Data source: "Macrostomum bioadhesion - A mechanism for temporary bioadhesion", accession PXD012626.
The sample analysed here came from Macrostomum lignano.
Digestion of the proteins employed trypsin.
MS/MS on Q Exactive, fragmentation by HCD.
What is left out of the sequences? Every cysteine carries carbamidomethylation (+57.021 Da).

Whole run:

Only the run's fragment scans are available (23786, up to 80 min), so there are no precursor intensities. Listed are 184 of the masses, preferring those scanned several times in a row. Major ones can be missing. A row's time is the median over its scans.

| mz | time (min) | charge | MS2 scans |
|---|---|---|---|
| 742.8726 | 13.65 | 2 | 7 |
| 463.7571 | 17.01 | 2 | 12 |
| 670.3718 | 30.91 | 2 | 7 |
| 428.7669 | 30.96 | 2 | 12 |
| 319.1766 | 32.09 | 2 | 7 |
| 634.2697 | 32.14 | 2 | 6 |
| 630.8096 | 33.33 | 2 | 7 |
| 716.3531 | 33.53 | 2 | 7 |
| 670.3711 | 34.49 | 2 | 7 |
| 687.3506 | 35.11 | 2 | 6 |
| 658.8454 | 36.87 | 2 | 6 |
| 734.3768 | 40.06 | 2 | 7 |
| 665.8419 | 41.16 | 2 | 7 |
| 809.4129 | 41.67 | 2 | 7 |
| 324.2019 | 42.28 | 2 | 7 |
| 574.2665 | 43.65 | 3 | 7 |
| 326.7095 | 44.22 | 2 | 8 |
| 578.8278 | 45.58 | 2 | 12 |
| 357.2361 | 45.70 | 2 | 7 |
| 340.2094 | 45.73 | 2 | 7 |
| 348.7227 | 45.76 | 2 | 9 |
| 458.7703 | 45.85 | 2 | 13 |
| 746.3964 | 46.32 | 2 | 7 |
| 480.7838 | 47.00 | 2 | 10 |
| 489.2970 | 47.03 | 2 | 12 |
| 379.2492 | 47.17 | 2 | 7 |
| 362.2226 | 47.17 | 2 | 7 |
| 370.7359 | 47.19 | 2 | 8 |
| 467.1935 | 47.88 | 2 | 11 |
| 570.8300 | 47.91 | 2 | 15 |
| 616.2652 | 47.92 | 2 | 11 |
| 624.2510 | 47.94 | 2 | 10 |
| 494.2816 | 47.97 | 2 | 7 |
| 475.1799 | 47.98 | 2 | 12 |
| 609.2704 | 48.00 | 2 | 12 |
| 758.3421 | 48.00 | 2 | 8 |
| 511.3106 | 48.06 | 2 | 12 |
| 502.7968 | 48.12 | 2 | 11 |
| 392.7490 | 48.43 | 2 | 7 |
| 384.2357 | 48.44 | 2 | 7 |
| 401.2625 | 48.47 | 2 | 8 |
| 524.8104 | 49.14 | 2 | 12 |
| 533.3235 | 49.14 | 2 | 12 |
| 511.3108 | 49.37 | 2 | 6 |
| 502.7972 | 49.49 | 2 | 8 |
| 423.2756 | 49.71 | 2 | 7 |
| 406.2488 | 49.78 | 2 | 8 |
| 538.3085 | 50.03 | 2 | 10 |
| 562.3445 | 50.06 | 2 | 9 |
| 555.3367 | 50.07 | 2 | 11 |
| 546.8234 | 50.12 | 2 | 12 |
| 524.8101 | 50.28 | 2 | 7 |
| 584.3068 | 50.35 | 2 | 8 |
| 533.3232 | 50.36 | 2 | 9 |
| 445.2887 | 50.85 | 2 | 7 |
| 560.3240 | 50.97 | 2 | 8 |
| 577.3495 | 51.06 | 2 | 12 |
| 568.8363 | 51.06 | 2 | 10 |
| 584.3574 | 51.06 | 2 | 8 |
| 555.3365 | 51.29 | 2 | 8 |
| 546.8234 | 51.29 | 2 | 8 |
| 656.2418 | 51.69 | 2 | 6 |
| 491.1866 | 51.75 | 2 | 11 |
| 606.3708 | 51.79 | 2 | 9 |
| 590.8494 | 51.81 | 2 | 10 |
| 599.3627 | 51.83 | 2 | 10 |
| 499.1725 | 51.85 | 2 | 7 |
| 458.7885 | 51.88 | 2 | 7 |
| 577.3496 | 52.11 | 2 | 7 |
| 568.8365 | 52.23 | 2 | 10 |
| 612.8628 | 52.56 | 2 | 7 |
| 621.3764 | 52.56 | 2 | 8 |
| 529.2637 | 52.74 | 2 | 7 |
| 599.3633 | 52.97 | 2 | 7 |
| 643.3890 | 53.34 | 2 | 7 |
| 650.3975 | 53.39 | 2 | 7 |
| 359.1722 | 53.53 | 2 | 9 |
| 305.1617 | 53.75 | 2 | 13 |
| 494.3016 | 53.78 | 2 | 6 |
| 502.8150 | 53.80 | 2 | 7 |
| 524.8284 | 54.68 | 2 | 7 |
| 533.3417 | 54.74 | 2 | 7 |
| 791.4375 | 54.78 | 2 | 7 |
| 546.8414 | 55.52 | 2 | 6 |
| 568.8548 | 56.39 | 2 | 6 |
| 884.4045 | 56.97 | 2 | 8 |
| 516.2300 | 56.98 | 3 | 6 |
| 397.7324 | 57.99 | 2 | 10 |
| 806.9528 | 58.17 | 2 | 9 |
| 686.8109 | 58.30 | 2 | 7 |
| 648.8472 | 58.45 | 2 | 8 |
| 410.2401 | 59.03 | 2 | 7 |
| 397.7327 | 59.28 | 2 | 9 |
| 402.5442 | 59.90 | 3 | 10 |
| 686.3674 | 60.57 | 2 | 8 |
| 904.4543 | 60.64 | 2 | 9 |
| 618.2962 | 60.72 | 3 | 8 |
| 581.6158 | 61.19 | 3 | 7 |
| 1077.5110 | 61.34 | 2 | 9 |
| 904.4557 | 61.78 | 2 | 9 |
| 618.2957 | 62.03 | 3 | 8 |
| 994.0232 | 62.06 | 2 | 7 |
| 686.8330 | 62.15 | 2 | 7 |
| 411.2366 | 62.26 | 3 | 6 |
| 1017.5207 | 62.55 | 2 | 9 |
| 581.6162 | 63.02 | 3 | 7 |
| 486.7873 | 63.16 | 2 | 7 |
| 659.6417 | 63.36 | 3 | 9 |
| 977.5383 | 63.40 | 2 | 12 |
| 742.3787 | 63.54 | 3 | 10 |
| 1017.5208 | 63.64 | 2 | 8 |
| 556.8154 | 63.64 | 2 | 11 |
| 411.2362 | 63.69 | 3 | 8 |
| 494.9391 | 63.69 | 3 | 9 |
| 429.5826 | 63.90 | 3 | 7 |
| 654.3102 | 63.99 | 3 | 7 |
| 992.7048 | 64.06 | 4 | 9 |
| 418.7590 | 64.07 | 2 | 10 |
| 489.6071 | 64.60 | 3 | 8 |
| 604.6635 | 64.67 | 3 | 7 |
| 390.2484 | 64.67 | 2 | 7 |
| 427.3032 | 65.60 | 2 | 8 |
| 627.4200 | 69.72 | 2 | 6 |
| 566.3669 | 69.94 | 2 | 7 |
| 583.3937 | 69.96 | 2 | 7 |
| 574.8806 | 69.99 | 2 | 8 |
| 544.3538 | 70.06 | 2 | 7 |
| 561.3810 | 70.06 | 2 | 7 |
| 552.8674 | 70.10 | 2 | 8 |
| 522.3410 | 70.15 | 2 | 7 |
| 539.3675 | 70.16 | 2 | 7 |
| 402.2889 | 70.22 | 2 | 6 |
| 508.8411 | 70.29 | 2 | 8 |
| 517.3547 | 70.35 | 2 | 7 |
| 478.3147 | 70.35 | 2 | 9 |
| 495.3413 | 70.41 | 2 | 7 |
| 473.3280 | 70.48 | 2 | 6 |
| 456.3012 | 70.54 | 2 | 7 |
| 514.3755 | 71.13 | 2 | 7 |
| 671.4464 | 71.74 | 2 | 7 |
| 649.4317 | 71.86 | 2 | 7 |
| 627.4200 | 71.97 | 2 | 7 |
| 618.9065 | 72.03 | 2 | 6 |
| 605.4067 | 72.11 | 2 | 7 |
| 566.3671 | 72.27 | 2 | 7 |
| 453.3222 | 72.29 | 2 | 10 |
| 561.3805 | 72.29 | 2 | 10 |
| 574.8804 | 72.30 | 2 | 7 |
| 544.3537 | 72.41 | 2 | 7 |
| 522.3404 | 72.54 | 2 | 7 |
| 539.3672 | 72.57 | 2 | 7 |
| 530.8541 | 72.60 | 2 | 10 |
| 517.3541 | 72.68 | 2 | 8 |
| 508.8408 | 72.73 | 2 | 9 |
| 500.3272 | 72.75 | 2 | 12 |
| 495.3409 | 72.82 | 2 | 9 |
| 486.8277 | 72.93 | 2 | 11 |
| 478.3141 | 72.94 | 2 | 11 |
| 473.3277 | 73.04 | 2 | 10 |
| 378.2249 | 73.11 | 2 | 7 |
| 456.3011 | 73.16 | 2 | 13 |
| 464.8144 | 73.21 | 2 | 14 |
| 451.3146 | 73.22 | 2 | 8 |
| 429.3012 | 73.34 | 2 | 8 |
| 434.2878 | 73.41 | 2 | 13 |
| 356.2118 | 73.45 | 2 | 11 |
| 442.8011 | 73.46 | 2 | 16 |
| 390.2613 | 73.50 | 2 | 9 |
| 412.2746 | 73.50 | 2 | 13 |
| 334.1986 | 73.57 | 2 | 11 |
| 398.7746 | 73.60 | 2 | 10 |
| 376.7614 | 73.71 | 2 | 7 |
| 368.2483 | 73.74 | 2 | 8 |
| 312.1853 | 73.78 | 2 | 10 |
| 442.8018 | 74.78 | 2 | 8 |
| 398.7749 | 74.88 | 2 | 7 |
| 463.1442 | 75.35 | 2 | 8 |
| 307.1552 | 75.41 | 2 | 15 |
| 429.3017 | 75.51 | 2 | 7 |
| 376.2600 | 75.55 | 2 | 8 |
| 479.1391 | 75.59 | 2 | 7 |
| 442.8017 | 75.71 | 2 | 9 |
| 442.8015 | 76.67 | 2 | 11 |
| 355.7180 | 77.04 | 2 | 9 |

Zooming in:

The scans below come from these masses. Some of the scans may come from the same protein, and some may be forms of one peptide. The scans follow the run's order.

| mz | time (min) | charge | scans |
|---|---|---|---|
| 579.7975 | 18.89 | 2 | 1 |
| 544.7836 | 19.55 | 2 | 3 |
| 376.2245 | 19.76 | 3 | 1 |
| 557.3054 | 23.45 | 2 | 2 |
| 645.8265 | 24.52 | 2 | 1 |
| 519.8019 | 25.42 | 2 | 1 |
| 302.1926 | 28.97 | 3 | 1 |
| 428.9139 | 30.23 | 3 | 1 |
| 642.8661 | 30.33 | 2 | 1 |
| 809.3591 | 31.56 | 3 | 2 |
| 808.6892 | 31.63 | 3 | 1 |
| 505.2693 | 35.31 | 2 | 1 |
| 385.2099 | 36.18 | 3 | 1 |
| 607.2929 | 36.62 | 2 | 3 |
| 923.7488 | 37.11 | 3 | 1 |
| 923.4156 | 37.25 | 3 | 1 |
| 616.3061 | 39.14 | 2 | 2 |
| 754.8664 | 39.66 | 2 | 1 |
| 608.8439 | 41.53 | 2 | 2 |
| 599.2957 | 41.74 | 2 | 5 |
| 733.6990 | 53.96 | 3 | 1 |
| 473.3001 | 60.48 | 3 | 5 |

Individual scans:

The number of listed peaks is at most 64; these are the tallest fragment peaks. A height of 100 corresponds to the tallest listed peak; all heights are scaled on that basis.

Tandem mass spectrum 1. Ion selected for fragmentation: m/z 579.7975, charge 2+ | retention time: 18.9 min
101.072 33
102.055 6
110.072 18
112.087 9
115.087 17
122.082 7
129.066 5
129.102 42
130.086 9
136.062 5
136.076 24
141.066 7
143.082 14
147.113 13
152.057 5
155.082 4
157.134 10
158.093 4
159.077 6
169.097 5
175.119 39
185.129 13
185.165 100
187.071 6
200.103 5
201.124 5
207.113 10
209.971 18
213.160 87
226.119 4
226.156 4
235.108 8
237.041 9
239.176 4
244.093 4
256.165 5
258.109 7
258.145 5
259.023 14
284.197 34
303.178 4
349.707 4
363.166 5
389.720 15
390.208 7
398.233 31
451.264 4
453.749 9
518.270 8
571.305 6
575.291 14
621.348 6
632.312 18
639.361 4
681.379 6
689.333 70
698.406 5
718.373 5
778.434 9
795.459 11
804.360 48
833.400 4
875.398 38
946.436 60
Assigned peaks: 175.119 y1, 303.178 y3, 390.208 y4, 518.270 y6, 575.291 y7, 632.312 y8, 689.333 y9, 804.360 y10, 875.398 y11, 946.436 y12, 213.160 b2, 284.197 b3, 158.093 y1-NH3, 185.165 a2, 101.072 GA-CO internal, 115.087 AA-CO internal, 129.066 GA internal, 141.066 AS-H2O internal, 143.082 AA internal, 157.134 LA-CO internal, 159.077 AS internal, 185.129 LA internal, 187.071 AD internal, 244.093 ADG internal, 256.165 LAA internal, 258.109 AAD internal, 112.087 R-NH3 immonium
Best match: VLAADGGGGASGAR (99%)

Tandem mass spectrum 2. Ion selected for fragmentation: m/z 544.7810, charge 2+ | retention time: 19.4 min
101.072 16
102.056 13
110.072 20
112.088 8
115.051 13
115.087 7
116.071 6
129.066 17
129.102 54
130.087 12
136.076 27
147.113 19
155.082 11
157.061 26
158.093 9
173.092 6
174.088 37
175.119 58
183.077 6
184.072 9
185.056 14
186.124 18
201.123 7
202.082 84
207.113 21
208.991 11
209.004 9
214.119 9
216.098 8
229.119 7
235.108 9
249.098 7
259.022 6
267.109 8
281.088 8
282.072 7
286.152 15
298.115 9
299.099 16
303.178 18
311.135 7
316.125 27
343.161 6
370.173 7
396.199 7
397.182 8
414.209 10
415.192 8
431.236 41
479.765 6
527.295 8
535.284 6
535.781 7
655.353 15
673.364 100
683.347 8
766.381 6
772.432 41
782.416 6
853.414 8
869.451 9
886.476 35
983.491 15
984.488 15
Assigned peaks: 175.119 y1, 303.178 y2, 431.236 y3, 673.364 y5, 772.432 y6, 886.476 y7, 202.082 b2, 316.125 b3, 415.192 b4, 158.093 y1-NH3, 286.152 y2-NH3, 414.209 y3-NH3, 527.295 y4-NH3, 655.353 y5-H2O, 869.451 y7-NH3, 184.072 b2-H2O, 185.056 b2-NH3, 298.115 b3-H2O, 299.099 b3-NH3, 397.182 b4-H2O, 174.088 a2, 186.124 NV-CO internal, 201.123 VE-CO internal, 214.119 NV internal, 229.119 VE internal, 343.161 NVE internal, 101.072 Q immonium, 102.056 E immonium, 112.088 R-NH3 immonium
Best match: NSNVEIQQR selected as M+1 (99%)

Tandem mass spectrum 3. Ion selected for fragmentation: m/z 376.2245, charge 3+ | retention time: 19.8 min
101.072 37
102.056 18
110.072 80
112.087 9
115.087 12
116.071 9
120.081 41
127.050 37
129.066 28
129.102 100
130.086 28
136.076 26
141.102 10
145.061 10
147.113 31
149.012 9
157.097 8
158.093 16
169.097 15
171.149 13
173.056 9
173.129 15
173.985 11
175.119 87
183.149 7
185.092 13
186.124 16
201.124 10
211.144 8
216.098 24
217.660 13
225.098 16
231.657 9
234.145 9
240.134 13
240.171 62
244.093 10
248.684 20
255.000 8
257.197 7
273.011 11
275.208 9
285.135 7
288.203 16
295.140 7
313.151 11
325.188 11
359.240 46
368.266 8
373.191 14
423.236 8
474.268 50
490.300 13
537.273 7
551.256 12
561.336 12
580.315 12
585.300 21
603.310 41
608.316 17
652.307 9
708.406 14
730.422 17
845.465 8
Assigned peaks: 175.119 y1, 288.203 y2, 359.240 y3, 474.268 y4, 603.310 y5, 257.197 b2, 129.102 b2^2, 158.093 y1-NH3, 585.300 y5-H2O, 240.171 b2-NH3, 102.056 E immonium, 112.087 R-NH3 immonium
Best match: KKPAVEDAIR (99%)
Another precursor seems to contribute: AGDPSQVHFASQKK (4+, m/z 375.70): 129.066 b2, 147.113 y1, 244.093 b3, 275.208 y2, 490.300 y4, 561.336 y5, 708.406 y6, 845.465 y7

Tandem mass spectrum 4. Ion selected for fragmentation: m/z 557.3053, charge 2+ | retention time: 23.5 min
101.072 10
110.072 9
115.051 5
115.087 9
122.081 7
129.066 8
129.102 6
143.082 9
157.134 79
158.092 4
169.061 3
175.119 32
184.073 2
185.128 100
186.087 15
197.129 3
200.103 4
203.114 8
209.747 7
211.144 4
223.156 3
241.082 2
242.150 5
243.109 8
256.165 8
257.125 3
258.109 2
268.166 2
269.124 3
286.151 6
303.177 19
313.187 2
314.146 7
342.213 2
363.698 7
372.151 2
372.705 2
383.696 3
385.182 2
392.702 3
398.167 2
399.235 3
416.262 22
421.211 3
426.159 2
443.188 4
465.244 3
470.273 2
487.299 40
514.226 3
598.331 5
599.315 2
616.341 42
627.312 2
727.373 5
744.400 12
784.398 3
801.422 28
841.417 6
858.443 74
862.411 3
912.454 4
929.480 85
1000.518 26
Assigned peaks: 175.119 y1, 303.177 y2, 416.262 y3, 487.299 y4, 616.341 y5, 744.400 y6, 372.705 y6^2, 801.422 y7, 858.443 y8, 929.480 y9, 465.244 y9^2, 1000.518 y10, 185.128 b2, 256.165 b3, 313.187 b4, 627.312 b7, 158.092 y1-NH3, 286.151 y2-NH3, 399.235 y3-NH3, 470.273 y4-NH3, 598.331 y5-H2O, 599.315 y5-NH3, 727.373 y6-NH3, 363.698 y6-H2O^2, 784.398 y7-NH3, 392.702 y7-NH3^2, 841.417 y8-NH3, 421.211 y8-NH3^2, 912.454 y9-NH3, 157.134 a2, 115.051 GG internal, 115.087 AA-CO internal, 129.066 AG internal, 143.082 AA internal, 186.087 GQ internal, 200.103 AAG internal, 242.150 LQ internal, 243.109 GGQ internal, 257.125 AAGG internal, 258.109 QE internal, 314.146 AGGQ internal, 372.151 GGQE internal, 101.072 Q immonium
Best match: LAAGGQEALQR (99%)

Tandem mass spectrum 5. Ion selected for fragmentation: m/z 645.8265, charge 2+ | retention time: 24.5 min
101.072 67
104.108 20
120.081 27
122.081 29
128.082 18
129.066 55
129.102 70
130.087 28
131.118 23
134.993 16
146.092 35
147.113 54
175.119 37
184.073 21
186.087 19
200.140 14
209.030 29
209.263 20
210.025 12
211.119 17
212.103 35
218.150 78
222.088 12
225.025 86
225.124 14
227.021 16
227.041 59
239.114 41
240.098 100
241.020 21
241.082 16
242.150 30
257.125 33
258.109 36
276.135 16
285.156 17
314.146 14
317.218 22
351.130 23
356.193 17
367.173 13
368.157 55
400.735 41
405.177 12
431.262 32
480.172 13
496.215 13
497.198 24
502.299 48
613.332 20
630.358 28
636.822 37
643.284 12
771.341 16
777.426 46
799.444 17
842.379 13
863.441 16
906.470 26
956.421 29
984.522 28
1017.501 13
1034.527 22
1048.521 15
Assigned peaks: 147.113 y1, 218.150 y2, 317.218 y3, 431.262 y4, 502.299 y5, 630.358 y6, 777.426 y7, 906.470 y8, 1034.527 y9, 257.125 b2, 129.102 y1-H2O, 130.087 y1-NH3, 200.140 y2-H2O, 613.332 y6-NH3, 1017.501 y9-NH3, 239.114 b2-H2O, 240.098 b2-NH3, 367.173 b3-H2O, 368.157 b3-NH3, 496.215 b4-H2O, 497.198 b4-NH3, 643.284 b5-H2O, 771.341 b6-H2O, 842.379 b7-H2O, 956.421 b8-H2O, 101.072 a1, 636.822 precursor-H2O^2, 186.087 AN internal, 258.109 QE internal, 276.135 FQ internal, 285.156 ANV internal, 314.146 QAN internal, 356.193 ANVA internal, 405.177 QEF internal, 120.081 F immonium
Best match: QQQEFQANVAK (99%)

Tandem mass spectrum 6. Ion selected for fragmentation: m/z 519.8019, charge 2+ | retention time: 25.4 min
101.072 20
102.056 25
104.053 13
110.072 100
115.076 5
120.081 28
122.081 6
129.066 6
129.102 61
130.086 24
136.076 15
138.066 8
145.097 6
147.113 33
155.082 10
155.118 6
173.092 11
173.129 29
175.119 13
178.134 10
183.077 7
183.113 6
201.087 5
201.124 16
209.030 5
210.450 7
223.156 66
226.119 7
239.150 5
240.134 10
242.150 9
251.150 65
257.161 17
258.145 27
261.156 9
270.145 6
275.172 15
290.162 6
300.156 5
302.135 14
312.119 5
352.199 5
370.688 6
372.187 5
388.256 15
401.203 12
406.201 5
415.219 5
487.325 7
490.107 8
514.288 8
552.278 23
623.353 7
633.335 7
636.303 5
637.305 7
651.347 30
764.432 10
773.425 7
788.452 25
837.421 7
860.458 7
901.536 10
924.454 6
Assigned peaks: 147.113 y1, 275.172 y2, 388.256 y3, 487.325 y4, 788.452 y7, 901.536 y8, 251.150 b2, 352.199 b3, 552.278 b5, 651.347 b6, 764.432 b7, 129.102 y1-H2O, 130.086 y1-NH3, 257.161 y2-H2O, 258.145 y2-NH3, 633.335 b6-H2O, 223.156 a2, 623.353 a6, 145.097 TA-CO internal, 155.082 TA-H2O internal, 173.092 TA internal, 183.077 AE-H2O internal, 201.087 AE internal, 242.150 LQ internal, 300.156 AEV internal, 302.135 TAE internal, 401.203 TAEV internal, 415.219 LTAE internal, 101.072 Q immonium, 102.056 E immonium, 110.072 H immonium
Best match: HLTAEVLQK (99%)

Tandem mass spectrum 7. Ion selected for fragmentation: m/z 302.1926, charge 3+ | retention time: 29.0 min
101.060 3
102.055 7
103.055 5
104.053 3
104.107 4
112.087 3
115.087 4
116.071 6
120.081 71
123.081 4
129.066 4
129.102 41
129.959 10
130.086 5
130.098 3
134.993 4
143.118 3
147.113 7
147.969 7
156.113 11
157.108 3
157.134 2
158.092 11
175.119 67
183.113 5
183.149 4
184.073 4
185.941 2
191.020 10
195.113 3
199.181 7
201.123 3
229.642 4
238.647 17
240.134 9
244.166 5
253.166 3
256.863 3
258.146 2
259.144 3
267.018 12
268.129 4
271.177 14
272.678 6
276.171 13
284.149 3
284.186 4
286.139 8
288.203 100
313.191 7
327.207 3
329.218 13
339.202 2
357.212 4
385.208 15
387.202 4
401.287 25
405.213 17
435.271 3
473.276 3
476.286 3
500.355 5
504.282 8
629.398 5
Assigned peaks: 175.119 y1, 288.203 y2, 401.287 y3, 500.355 y4, 629.398 y5, 276.171 b2, 405.213 b3, 504.282 b4, 157.108 y1-H2O, 158.092 y1-NH3, 271.177 y2-NH3, 259.144 b2-NH3, 387.202 b3-H2O, 357.212 b6-NH3^2, 476.286 a4, 240.134 KE-H2O internal, 258.146 KE internal, 102.055 E immonium, 112.087 R-NH3 immonium, 120.081 F immonium
Best match: FKEVIIR (98%)

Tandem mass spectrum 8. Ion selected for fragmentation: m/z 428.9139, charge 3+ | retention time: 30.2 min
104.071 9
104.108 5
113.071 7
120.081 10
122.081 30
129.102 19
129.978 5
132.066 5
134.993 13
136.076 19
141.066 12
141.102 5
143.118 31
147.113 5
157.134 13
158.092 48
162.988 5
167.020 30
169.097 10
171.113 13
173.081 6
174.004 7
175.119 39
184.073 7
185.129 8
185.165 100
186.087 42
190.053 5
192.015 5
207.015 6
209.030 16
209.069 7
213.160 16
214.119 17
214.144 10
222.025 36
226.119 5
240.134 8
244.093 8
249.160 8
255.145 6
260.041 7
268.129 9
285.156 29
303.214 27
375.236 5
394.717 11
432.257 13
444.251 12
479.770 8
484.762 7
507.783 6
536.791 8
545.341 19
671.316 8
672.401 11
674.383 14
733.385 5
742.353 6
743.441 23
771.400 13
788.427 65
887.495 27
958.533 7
Assigned peaks: 175.119 y1, 303.214 y2, 432.257 y3, 545.341 y4, 674.383 y5, 788.427 y6, 394.717 y6^2, 887.495 y7, 444.251 y7^2, 958.533 y8, 479.770 y8^2, 536.791 y9^2, 213.160 b2, 158.092 y1-NH3, 771.400 y6-NH3, 185.165 a2, 143.118 AV-CO internal, 171.113 AV internal, 186.087 NA internal, 214.119 VN internal, 244.093 NE internal, 285.156 VNA internal
Best match: LVNAVNEIEKR (99%)

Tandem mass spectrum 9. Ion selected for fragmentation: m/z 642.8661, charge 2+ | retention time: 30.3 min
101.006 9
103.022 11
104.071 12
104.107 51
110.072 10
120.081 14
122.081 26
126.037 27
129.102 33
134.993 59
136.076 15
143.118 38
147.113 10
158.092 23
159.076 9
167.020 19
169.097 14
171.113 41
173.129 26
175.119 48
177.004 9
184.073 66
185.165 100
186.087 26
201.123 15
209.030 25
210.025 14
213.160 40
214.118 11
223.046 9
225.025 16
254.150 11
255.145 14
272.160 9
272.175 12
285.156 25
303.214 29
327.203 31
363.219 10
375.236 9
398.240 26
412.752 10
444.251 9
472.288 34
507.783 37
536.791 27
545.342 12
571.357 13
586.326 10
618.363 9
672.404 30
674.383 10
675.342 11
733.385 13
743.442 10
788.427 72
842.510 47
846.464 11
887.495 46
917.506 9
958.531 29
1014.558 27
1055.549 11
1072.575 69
Same neutral mass as scan 8, at another charge and at about the same time. Recurring here: that scan's y2, y4, y5, y6, y7, y7^2, y8 and y9^2.
Assigned peaks: 175.119 y1, 303.214 y2, 545.342 y4, 674.383 y5, 788.427 y6, 887.495 y7, 444.251 y7^2, 958.531 y8, 1072.575 y9, 536.791 y9^2, 586.326 y10^2, 213.160 b2, 327.203 b3, 398.240 b4, 158.092 y1-NH3, 1055.549 y9-NH3, 185.165 a2, 285.156 VNA internal
Best match: LVNAVNEIEKR (99%)

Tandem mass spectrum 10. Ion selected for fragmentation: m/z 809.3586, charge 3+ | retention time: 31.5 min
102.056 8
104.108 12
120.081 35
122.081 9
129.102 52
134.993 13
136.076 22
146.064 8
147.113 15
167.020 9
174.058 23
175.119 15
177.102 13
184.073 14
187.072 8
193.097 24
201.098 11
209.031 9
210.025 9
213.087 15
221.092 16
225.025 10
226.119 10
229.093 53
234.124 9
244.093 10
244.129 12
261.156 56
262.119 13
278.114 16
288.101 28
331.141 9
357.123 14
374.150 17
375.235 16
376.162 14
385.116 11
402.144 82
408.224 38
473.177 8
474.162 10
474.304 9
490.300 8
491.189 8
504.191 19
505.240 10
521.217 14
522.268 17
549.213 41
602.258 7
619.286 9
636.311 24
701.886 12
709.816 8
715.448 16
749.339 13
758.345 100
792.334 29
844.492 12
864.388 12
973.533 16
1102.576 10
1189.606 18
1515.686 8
Assigned peaks: 147.113 y1, 490.300 y4, 709.816 y12^2, 1515.686 y13, 758.345 y13^2, 864.388 y15^2, 221.092 b2, 278.114 b3, 129.102 y1-H2O, 749.339 y13-H2O^2, 521.217 b5-H2O, 193.097 a2, 376.162 GFNG internal, 102.056 E immonium, 120.081 F immonium, 136.076 Y immonium
Best match: GYGFNGTPDPPEEEAEEDKNTK selected as M+2 (85%)

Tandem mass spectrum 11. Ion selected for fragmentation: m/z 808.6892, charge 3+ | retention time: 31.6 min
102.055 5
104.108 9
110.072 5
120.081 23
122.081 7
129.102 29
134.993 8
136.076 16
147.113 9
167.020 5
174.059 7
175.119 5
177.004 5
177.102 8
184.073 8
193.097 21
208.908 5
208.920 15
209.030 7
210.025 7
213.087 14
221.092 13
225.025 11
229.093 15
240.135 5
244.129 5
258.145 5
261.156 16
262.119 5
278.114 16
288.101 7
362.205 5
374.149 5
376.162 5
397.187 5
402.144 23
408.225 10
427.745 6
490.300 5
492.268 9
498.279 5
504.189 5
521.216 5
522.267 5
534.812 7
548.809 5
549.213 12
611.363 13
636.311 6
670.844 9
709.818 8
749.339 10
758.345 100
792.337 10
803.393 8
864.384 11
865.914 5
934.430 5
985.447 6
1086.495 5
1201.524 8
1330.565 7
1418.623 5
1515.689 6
Assigned peaks: 147.113 y1, 362.205 y3, 490.300 y4, 1418.623 y12, 709.818 y12^2, 1515.689 y13, 758.345 y13^2, 864.384 y15^2, 221.092 b2, 278.114 b3, 129.102 y1-H2O, 749.339 y13-H2O^2, 521.216 b5-H2O, 193.097 a2, 376.162 GFNG internal, 102.055 E immonium, 120.081 F immonium, 136.076 Y immonium
Best match: GYGFNGTPDPPEEEAEEDKNTK (90%)

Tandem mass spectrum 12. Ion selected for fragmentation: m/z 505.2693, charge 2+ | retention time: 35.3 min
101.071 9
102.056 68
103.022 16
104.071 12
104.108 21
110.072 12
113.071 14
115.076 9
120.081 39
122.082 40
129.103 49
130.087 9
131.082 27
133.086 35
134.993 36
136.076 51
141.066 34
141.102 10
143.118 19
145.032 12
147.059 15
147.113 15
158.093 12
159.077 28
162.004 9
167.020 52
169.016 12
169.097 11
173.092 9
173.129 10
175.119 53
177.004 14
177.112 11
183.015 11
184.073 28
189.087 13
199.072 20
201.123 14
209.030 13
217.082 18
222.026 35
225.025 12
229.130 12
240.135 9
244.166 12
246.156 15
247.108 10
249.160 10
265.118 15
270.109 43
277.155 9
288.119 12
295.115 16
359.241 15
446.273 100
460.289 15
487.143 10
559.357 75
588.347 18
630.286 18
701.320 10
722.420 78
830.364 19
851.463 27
Assigned peaks: 175.119 y1, 246.156 y2, 359.241 y3, 446.273 y4, 559.357 y5, 722.420 y6, 851.463 y7, 159.077 b2, 288.119 b3, 158.093 y1-NH3, 229.130 y2-NH3, 141.066 b2-H2O, 270.109 b3-H2O, 131.082 a2, 102.056 E immonium, 136.076 Y immonium
Best match: ASEYLSLAR (99%)
Another precursor seems to contribute: RASDAEAEVQALTR (3+, m/z 506.26): 460.289 y4, 588.347 y5, 630.286 b6, 701.320 b7, 830.364 b8

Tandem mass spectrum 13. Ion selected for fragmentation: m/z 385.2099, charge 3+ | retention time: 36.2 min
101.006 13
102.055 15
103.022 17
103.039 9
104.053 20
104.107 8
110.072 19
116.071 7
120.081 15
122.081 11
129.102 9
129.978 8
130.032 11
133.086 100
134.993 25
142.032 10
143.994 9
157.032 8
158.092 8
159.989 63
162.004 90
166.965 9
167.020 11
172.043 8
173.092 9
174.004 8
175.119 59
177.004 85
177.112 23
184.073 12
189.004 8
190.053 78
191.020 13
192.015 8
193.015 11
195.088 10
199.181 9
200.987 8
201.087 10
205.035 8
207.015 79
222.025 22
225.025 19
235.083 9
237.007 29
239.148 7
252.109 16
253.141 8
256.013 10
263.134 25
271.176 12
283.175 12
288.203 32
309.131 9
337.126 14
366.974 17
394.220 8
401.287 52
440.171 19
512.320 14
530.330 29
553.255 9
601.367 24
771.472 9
Assigned peaks: 175.119 y1, 288.203 y2, 401.287 y3, 530.330 y4, 601.367 y5, 771.472 y7, 440.171 b4, 553.255 b5, 158.092 y1-NH3, 271.176 y2-NH3, 512.320 y4-H2O, 309.131 NHG internal, 102.055 E immonium, 104.053 M immonium, 110.072 H immonium
Best match: MNHGIAELIR (99%)

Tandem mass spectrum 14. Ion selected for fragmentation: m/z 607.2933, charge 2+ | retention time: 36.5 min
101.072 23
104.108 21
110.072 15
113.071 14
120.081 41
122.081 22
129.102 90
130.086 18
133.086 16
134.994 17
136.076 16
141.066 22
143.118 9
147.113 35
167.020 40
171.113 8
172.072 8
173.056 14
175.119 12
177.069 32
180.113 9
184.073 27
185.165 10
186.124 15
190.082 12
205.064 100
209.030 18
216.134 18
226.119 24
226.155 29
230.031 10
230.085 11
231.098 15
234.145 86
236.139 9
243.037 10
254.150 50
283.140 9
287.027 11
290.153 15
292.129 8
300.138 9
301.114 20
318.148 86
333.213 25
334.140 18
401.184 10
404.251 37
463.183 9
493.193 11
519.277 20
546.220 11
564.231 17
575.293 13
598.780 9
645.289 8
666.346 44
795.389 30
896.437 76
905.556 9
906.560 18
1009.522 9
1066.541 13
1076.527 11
Assigned peaks: 147.113 y1, 234.145 y2, 333.213 y3, 404.251 y4, 519.277 y5, 666.346 y6, 795.389 y7, 896.437 y8, 1009.522 y9, 1066.541 y10, 205.064 b2, 318.148 b3, 129.102 y1-H2O, 130.086 y1-NH3, 216.134 y2-H2O, 141.066 b2-CH4SO, 254.150 b3-CH4SO, 300.138 b3-H2O, 401.184 b4-H2O, 177.069 a2, 290.153 a3, 575.293 precursor-CH4SO^2, 598.780 precursor-NH3^2, 143.118 GL-CO internal, 171.113 GL internal, 231.098 TE internal, 334.140 FDA internal, 463.183 EFDA internal, 493.193 TEFD internal, 120.081 F immonium
Best match: M(ox)GLTEFDAVSK (99%)

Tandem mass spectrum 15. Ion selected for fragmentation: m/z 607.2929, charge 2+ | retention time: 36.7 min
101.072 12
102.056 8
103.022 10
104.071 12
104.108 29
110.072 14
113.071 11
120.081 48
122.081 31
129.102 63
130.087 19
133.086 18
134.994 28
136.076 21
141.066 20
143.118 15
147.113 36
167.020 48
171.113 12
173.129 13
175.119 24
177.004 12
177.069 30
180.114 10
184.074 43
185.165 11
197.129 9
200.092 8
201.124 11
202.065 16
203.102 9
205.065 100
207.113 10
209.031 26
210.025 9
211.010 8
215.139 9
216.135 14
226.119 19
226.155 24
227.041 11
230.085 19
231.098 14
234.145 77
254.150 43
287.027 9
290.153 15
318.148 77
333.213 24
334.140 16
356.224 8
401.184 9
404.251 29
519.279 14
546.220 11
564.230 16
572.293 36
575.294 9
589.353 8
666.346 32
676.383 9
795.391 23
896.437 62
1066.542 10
Same precursor as scan 14 and at about the same time. The peaks in common include that scan's y2, y3, y4, y5, y6, y7, y8 and y10.
Assigned peaks: 147.113 y1, 234.145 y2, 333.213 y3, 404.251 y4, 519.279 y5, 666.346 y6, 795.391 y7, 896.437 y8, 1066.542 y10, 205.065 b2, 318.148 b3, 129.102 y1-H2O, 130.087 y1-NH3, 216.135 y2-H2O, 141.066 b2-CH4SO, 254.150 b3-CH4SO, 401.184 b4-H2O, 177.069 a2, 290.153 a3, 575.294 precursor-CH4SO^2, 143.118 GL-CO internal, 171.113 GL internal, 197.129 LT-H2O internal, 203.102 TE-CO internal, 215.139 LT internal, 231.098 TE internal, 334.140 FDA internal, 102.056 E immonium, 120.081 F immonium
Best match: M(ox)GLTEFDAVSK (99%)

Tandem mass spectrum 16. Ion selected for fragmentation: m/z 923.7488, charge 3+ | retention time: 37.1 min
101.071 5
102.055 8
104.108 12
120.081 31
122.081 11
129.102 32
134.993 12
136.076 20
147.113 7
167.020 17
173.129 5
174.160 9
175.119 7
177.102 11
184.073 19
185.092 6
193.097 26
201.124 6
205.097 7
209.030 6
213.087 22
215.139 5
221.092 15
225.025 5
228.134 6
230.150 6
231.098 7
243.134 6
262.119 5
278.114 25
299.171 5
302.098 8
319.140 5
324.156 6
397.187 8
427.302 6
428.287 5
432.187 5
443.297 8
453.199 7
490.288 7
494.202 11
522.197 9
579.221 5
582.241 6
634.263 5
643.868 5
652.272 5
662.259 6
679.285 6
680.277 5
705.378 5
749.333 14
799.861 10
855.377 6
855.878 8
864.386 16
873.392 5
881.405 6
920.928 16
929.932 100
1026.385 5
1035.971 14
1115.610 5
Assigned peaks: 490.288 y4, 705.378 y6, 881.405 y15^2, 929.932 y16^2, 1035.971 y18^2, 221.092 b2, 278.114 b3, 243.134 y2-H2O, 920.928 y16-H2O^2, 522.197 b5-NH3, 579.221 b6-NH3, 679.285 b7-H2O, 193.097 a2, 177.102 GF-CO internal, 185.092 PD-CO internal, 205.097 GF internal, 213.087 PD internal, 230.150 TK internal, 231.098 TE internal, 262.119 FN internal, 319.140 GFN internal, 324.156 PPE internal, 453.199 PPEE internal, 582.241 PPEEE internal, 102.055 E immonium, 120.081 F immonium, 136.076 Y immonium
Best match: GYGFNGTPDPPEEEAEEDKNTKTEL selected as M+2 (90%)

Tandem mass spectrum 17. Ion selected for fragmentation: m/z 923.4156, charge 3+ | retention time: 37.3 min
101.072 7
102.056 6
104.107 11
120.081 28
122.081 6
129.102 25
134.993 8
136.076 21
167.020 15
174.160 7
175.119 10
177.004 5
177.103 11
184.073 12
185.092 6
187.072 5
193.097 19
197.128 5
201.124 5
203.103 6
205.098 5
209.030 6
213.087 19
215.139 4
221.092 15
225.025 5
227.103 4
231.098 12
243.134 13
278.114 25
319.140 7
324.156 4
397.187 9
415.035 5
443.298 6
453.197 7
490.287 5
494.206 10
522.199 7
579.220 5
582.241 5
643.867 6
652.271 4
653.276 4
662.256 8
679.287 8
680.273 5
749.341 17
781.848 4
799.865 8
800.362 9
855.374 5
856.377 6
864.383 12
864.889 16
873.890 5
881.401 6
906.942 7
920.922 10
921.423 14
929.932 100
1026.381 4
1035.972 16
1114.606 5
Assigned peaks: 490.287 y4, 881.401 y15^2, 929.932 y16^2, 1035.972 y18^2, 221.092 b2, 278.114 b3, 243.134 y2-H2O, 920.922 y16-H2O^2, 921.423 y16-NH3^2, 522.199 b5-NH3, 579.220 b6-NH3, 679.287 b7-H2O, 680.273 b7-NH3, 193.097 a2, 177.103 GF-CO internal, 185.092 PD-CO internal, 203.103 TE-CO internal, 205.098 GF internal, 213.087 PD internal, 227.103 PE internal, 231.098 TE internal, 319.140 GFN internal, 324.156 PPE internal, 453.197 PPEE internal, 582.241 PPEEE internal, 653.276 PPEEEA internal, 102.056 E immonium, 120.081 F immonium, 136.076 Y immonium
Best match: GYGFNGTPDPPEEEAEEDKNTKTEL selected as M+1 (90%)

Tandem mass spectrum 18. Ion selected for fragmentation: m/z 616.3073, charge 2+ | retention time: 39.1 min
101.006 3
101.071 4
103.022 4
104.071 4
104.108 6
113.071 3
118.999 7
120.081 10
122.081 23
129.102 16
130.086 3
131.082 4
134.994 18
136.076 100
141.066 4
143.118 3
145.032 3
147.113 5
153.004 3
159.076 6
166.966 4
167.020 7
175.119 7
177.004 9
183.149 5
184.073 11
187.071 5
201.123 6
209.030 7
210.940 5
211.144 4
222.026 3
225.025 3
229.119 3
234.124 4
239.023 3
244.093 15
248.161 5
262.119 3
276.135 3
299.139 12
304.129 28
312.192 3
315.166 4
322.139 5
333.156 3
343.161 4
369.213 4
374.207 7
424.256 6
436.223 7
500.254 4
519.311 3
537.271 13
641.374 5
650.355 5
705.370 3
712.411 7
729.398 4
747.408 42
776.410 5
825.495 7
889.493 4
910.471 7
Assigned peaks: 147.113 y1, 248.161 y2, 436.223 y4, 537.271 y5, 650.355 y6, 747.408 y7, 374.207 y7^2, 910.471 y8, 159.076 b2, 322.139 b3, 129.102 y1-H2O, 130.086 y1-NH3, 729.398 y7-H2O, 141.066 b2-H2O, 304.129 b3-H2O, 131.082 a2, 183.149 PL-CO internal, 211.144 PL internal, 312.192 PLT internal, 369.213 PLTG internal, 500.254 PLTGM internal, 136.076 Y immonium
Best match: GTYYPLTGMTK (99%)

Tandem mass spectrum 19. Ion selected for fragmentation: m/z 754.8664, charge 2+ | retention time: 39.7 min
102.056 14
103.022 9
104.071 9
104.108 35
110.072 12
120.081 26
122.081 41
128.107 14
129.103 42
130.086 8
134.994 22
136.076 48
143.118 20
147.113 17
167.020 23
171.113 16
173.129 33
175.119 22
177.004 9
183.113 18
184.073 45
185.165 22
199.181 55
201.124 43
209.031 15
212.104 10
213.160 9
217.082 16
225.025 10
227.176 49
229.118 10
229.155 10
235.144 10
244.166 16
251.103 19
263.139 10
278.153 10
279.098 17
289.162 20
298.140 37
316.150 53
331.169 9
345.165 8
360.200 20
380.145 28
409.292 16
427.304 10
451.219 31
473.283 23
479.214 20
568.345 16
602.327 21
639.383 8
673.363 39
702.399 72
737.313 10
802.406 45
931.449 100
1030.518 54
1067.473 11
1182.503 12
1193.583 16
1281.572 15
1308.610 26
Assigned peaks: 175.119 y1, 289.162 y3, 360.200 y4, 473.283 y5, 602.327 y6, 673.363 y7, 802.406 y8, 931.449 y9, 1030.518 y10, 1193.583 y11, 1308.610 y12, 201.124 b2, 316.150 b3, 479.214 b4, 183.113 b2-H2O, 298.140 b3-H2O, 173.129 a2, 451.219 a4, 217.082 TD internal, 229.118 VE internal, 235.144 YV-CO internal, 251.103 DY-CO internal, 263.139 YV internal, 279.098 DY internal, 380.145 TDY internal, 102.056 E immonium, 136.076 Y immonium
Best match: VTDYVEEAELAGGR (99%)

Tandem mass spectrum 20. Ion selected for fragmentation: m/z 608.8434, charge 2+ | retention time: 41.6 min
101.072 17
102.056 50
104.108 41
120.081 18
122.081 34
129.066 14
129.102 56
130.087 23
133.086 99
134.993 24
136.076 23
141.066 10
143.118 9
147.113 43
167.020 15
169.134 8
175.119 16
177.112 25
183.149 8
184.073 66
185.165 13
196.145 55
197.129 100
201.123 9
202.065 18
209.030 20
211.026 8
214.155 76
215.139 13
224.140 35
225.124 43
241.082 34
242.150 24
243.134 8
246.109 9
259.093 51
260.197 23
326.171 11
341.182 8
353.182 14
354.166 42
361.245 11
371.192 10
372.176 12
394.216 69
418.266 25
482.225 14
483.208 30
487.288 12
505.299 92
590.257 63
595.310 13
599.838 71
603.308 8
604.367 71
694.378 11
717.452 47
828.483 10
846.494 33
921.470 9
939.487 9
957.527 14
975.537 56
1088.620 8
Assigned peaks: 147.113 y1, 260.197 y2, 361.245 y3, 418.266 y4, 505.299 y5, 604.367 y6, 717.452 y7, 846.494 y8, 975.537 y9, 1088.620 y10, 242.150 b2, 371.192 b3, 129.102 y1-H2O, 130.087 y1-NH3, 487.288 y5-H2O, 828.483 y8-H2O, 957.527 y9-H2O, 224.140 b2-H2O, 225.124 b2-NH3, 353.182 b3-H2O, 354.166 b3-NH3, 482.225 b4-H2O, 483.208 b4-NH3, 595.310 b5-H2O, 694.378 b6-H2O, 939.487 b9-H2O, 101.072 a1, 214.155 a2, 599.838 precursor-H2O^2, 197.129 TL-H2O internal, 215.139 TL internal, 241.082 EE-H2O internal, 243.134 LE internal, 246.109 SGT internal, 259.093 EE internal, 372.176 LEE internal, 102.056 E immonium
Best match: QLEELVSGTLK (99%)

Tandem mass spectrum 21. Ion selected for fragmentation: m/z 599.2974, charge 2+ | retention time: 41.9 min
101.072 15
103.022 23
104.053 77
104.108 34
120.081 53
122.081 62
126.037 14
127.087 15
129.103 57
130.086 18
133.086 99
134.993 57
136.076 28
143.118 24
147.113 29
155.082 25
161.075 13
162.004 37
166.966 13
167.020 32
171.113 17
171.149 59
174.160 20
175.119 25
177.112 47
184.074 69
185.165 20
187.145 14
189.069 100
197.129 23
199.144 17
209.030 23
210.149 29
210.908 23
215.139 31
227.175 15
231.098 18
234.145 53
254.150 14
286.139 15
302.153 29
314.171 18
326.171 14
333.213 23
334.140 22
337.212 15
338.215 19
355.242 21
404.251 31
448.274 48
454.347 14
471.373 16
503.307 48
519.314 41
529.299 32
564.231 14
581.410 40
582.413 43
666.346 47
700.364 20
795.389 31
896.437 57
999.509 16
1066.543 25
Relative to scan 15, the neutral mass is about 15.99 Da lighter. Recurring here: that scan's y1, y2, y3, y4, y6, y7, y8 and y10. Moved by the same mass: that scan's b2 to 189.069, b3 to 302.153.
Assigned peaks: 147.113 y1, 234.145 y2, 333.213 y3, 404.251 y4, 666.346 y6, 795.389 y7, 896.437 y8, 1066.543 y10, 189.069 b2, 302.153 b3, 129.103 y1-H2O, 130.086 y1-NH3, 161.075 a2, 286.139 DAV internal, 334.140 FDA internal, 104.053 M immonium, 120.081 F immonium
Best match: MGLTEFDAVSK (99%)

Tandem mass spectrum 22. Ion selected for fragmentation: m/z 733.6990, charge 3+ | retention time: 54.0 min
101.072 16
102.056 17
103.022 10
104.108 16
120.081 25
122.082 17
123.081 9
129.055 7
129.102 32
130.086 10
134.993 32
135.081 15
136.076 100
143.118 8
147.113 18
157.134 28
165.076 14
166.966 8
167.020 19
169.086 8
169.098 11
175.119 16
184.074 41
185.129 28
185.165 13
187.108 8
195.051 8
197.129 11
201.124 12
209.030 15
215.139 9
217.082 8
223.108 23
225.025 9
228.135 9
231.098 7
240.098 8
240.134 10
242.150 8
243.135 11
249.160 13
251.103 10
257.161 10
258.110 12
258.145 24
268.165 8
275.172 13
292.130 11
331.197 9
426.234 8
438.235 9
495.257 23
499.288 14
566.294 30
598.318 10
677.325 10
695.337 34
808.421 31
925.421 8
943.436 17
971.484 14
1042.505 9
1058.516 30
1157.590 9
Assigned peaks: 147.113 y1, 275.172 y2, 438.235 y3, 495.257 y4, 566.294 y5, 695.337 y6, 808.421 y7, 971.484 y8, 1058.516 y9, 1157.590 y10, 185.129 b2, 598.318 b6, 943.436 b9, 1042.505 b10, 129.102 y1-H2O, 130.086 y1-NH3, 257.161 y2-H2O, 258.145 y2-NH3, 677.325 y6-H2O, 925.421 b9-H2O, 157.134 a2, 169.098 VS-H2O internal, 187.108 VS internal, 215.139 LE-CO internal, 217.082 DT internal, 223.108 SY-CO internal, 231.098 TE internal, 240.098 EQ-H2O internal, 243.135 LE internal, 251.103 SY internal, 258.110 EQ internal, 292.130 YQ internal, 101.072 Q immonium, 102.056 E immonium, 136.076 Y immonium
Best match: ALEQGVDTEVVSYIEAGYQK (99%)

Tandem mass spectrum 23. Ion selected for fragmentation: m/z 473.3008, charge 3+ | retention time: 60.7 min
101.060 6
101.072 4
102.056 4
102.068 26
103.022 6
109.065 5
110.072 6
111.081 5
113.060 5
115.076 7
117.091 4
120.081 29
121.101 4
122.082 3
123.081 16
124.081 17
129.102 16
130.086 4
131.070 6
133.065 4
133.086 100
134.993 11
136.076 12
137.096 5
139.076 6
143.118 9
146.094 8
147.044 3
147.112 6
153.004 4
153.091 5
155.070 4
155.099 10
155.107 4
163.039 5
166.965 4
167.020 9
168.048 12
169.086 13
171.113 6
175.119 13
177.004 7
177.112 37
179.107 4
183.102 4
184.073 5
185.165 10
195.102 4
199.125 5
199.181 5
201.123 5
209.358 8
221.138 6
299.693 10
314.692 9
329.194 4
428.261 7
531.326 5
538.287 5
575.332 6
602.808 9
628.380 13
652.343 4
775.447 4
Assigned peaks: none made
Best match: unassigned

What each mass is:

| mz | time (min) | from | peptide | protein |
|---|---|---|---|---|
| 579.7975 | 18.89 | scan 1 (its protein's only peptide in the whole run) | VLAADGGGGASGAR | Uncharacterized protein (A0A267E5F2) (rests on one peptide) |
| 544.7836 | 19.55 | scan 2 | NSNVEIQQR selected as M+1 | Alpha_adaptinC2 domain-containing protein (A0A1I8HUH3) |
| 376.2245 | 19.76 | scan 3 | KKPAVEDAIR | Alpha_adaptinC2 domain-containing protein (A0A1I8HUH3) |
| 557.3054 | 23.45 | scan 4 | LAAGGQEALQR | Arginine kinase (A0A1I8I065) |
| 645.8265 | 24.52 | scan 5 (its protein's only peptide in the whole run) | QQQEFQANVAK | Mitochondrial import inner membrane translocase subunit (A0A267FGI7) (rests on one peptide) |
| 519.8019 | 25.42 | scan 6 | HLTAEVLQK | Arginine kinase (A0A1I8I065) |
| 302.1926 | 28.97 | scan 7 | FKEVIIR | Sep15_SelM domain-containing protein (A0A267EP86) |
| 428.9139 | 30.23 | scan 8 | LVNAVNEIEKR | Arginine kinase (A0A1I8I065) |
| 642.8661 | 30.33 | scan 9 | LVNAVNEIEKR | Arginine kinase (A0A1I8I065) |
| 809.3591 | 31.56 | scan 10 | GYGFNGTPDPPEEEAEEDKNTK selected as M+2 | Sep15_SelM domain-containing protein (A0A267EP86) |
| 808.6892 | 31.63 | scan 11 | GYGFNGTPDPPEEEAEEDKNTK | Sep15_SelM domain-containing protein (A0A267EP86) |
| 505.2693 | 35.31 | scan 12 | ASEYLSLAR | Alpha_adaptinC2 domain-containing protein (A0A1I8HUH3) |
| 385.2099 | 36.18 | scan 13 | MNHGIAELIR | Arginine kinase (A0A1I8I065) |
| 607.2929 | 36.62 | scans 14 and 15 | M(ox)GLTEFDAVSK | Arginine kinase (A0A1I8I065) |
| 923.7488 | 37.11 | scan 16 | GYGFNGTPDPPEEEAEEDKNTKTEL selected as M+2 | Sep15_SelM domain-containing protein (A0A267EP86) |
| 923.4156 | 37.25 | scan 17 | GYGFNGTPDPPEEEAEEDKNTKTEL selected as M+1 | Sep15_SelM domain-containing protein (A0A267EP86) |
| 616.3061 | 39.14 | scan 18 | GTYYPLTGMTK | Arginine kinase (A0A1I8I065) |
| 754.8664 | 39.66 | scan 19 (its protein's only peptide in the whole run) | VTDYVEEAELAGGR | Nascent polypeptide-associated complex subunit alpha-like UBA domain-containing protein (A0A267G0E1) (rests on one peptide) |
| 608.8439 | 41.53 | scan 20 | QLEELVSGTLK | Arginine kinase (A0A1I8I065) |
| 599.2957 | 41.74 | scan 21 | MGLTEFDAVSK | Arginine kinase (A0A1I8I065) |
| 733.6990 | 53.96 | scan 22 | ALEQGVDTEVVSYIEAGYQK | Arginine kinase (A0A1I8I065) |
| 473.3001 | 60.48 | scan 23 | likely an ethoxylated polymer, in a series 44.026 Da apart in neutral mass | - |

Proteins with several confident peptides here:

- Scans 2, 3 and 12: 3 peptides of Alpha_adaptinC2 domain-containing protein (A0A1I8HUH3). These scans cover residues 1954-1971 and 2002-2011 of its 2372 residues.
- Scans 4, 6, 8, 9, 13, 14, 15, 18, 20, 21 and 22: 8 peptides of Arginine kinase (A0A1I8I065). These scans cover residues 40-48, 158-168, 176-186, 257-267, 301-311, 343-363 and 367-386 of its 2169 residues.
- Scans 7, 10, 11, 16 and 17: 3 peptides of Sep15_SelM domain-containing protein (BOX15_Mlig003938g1, A0A267EP86). These scans cover residues 50-56 and 147-171 of its 171 residues.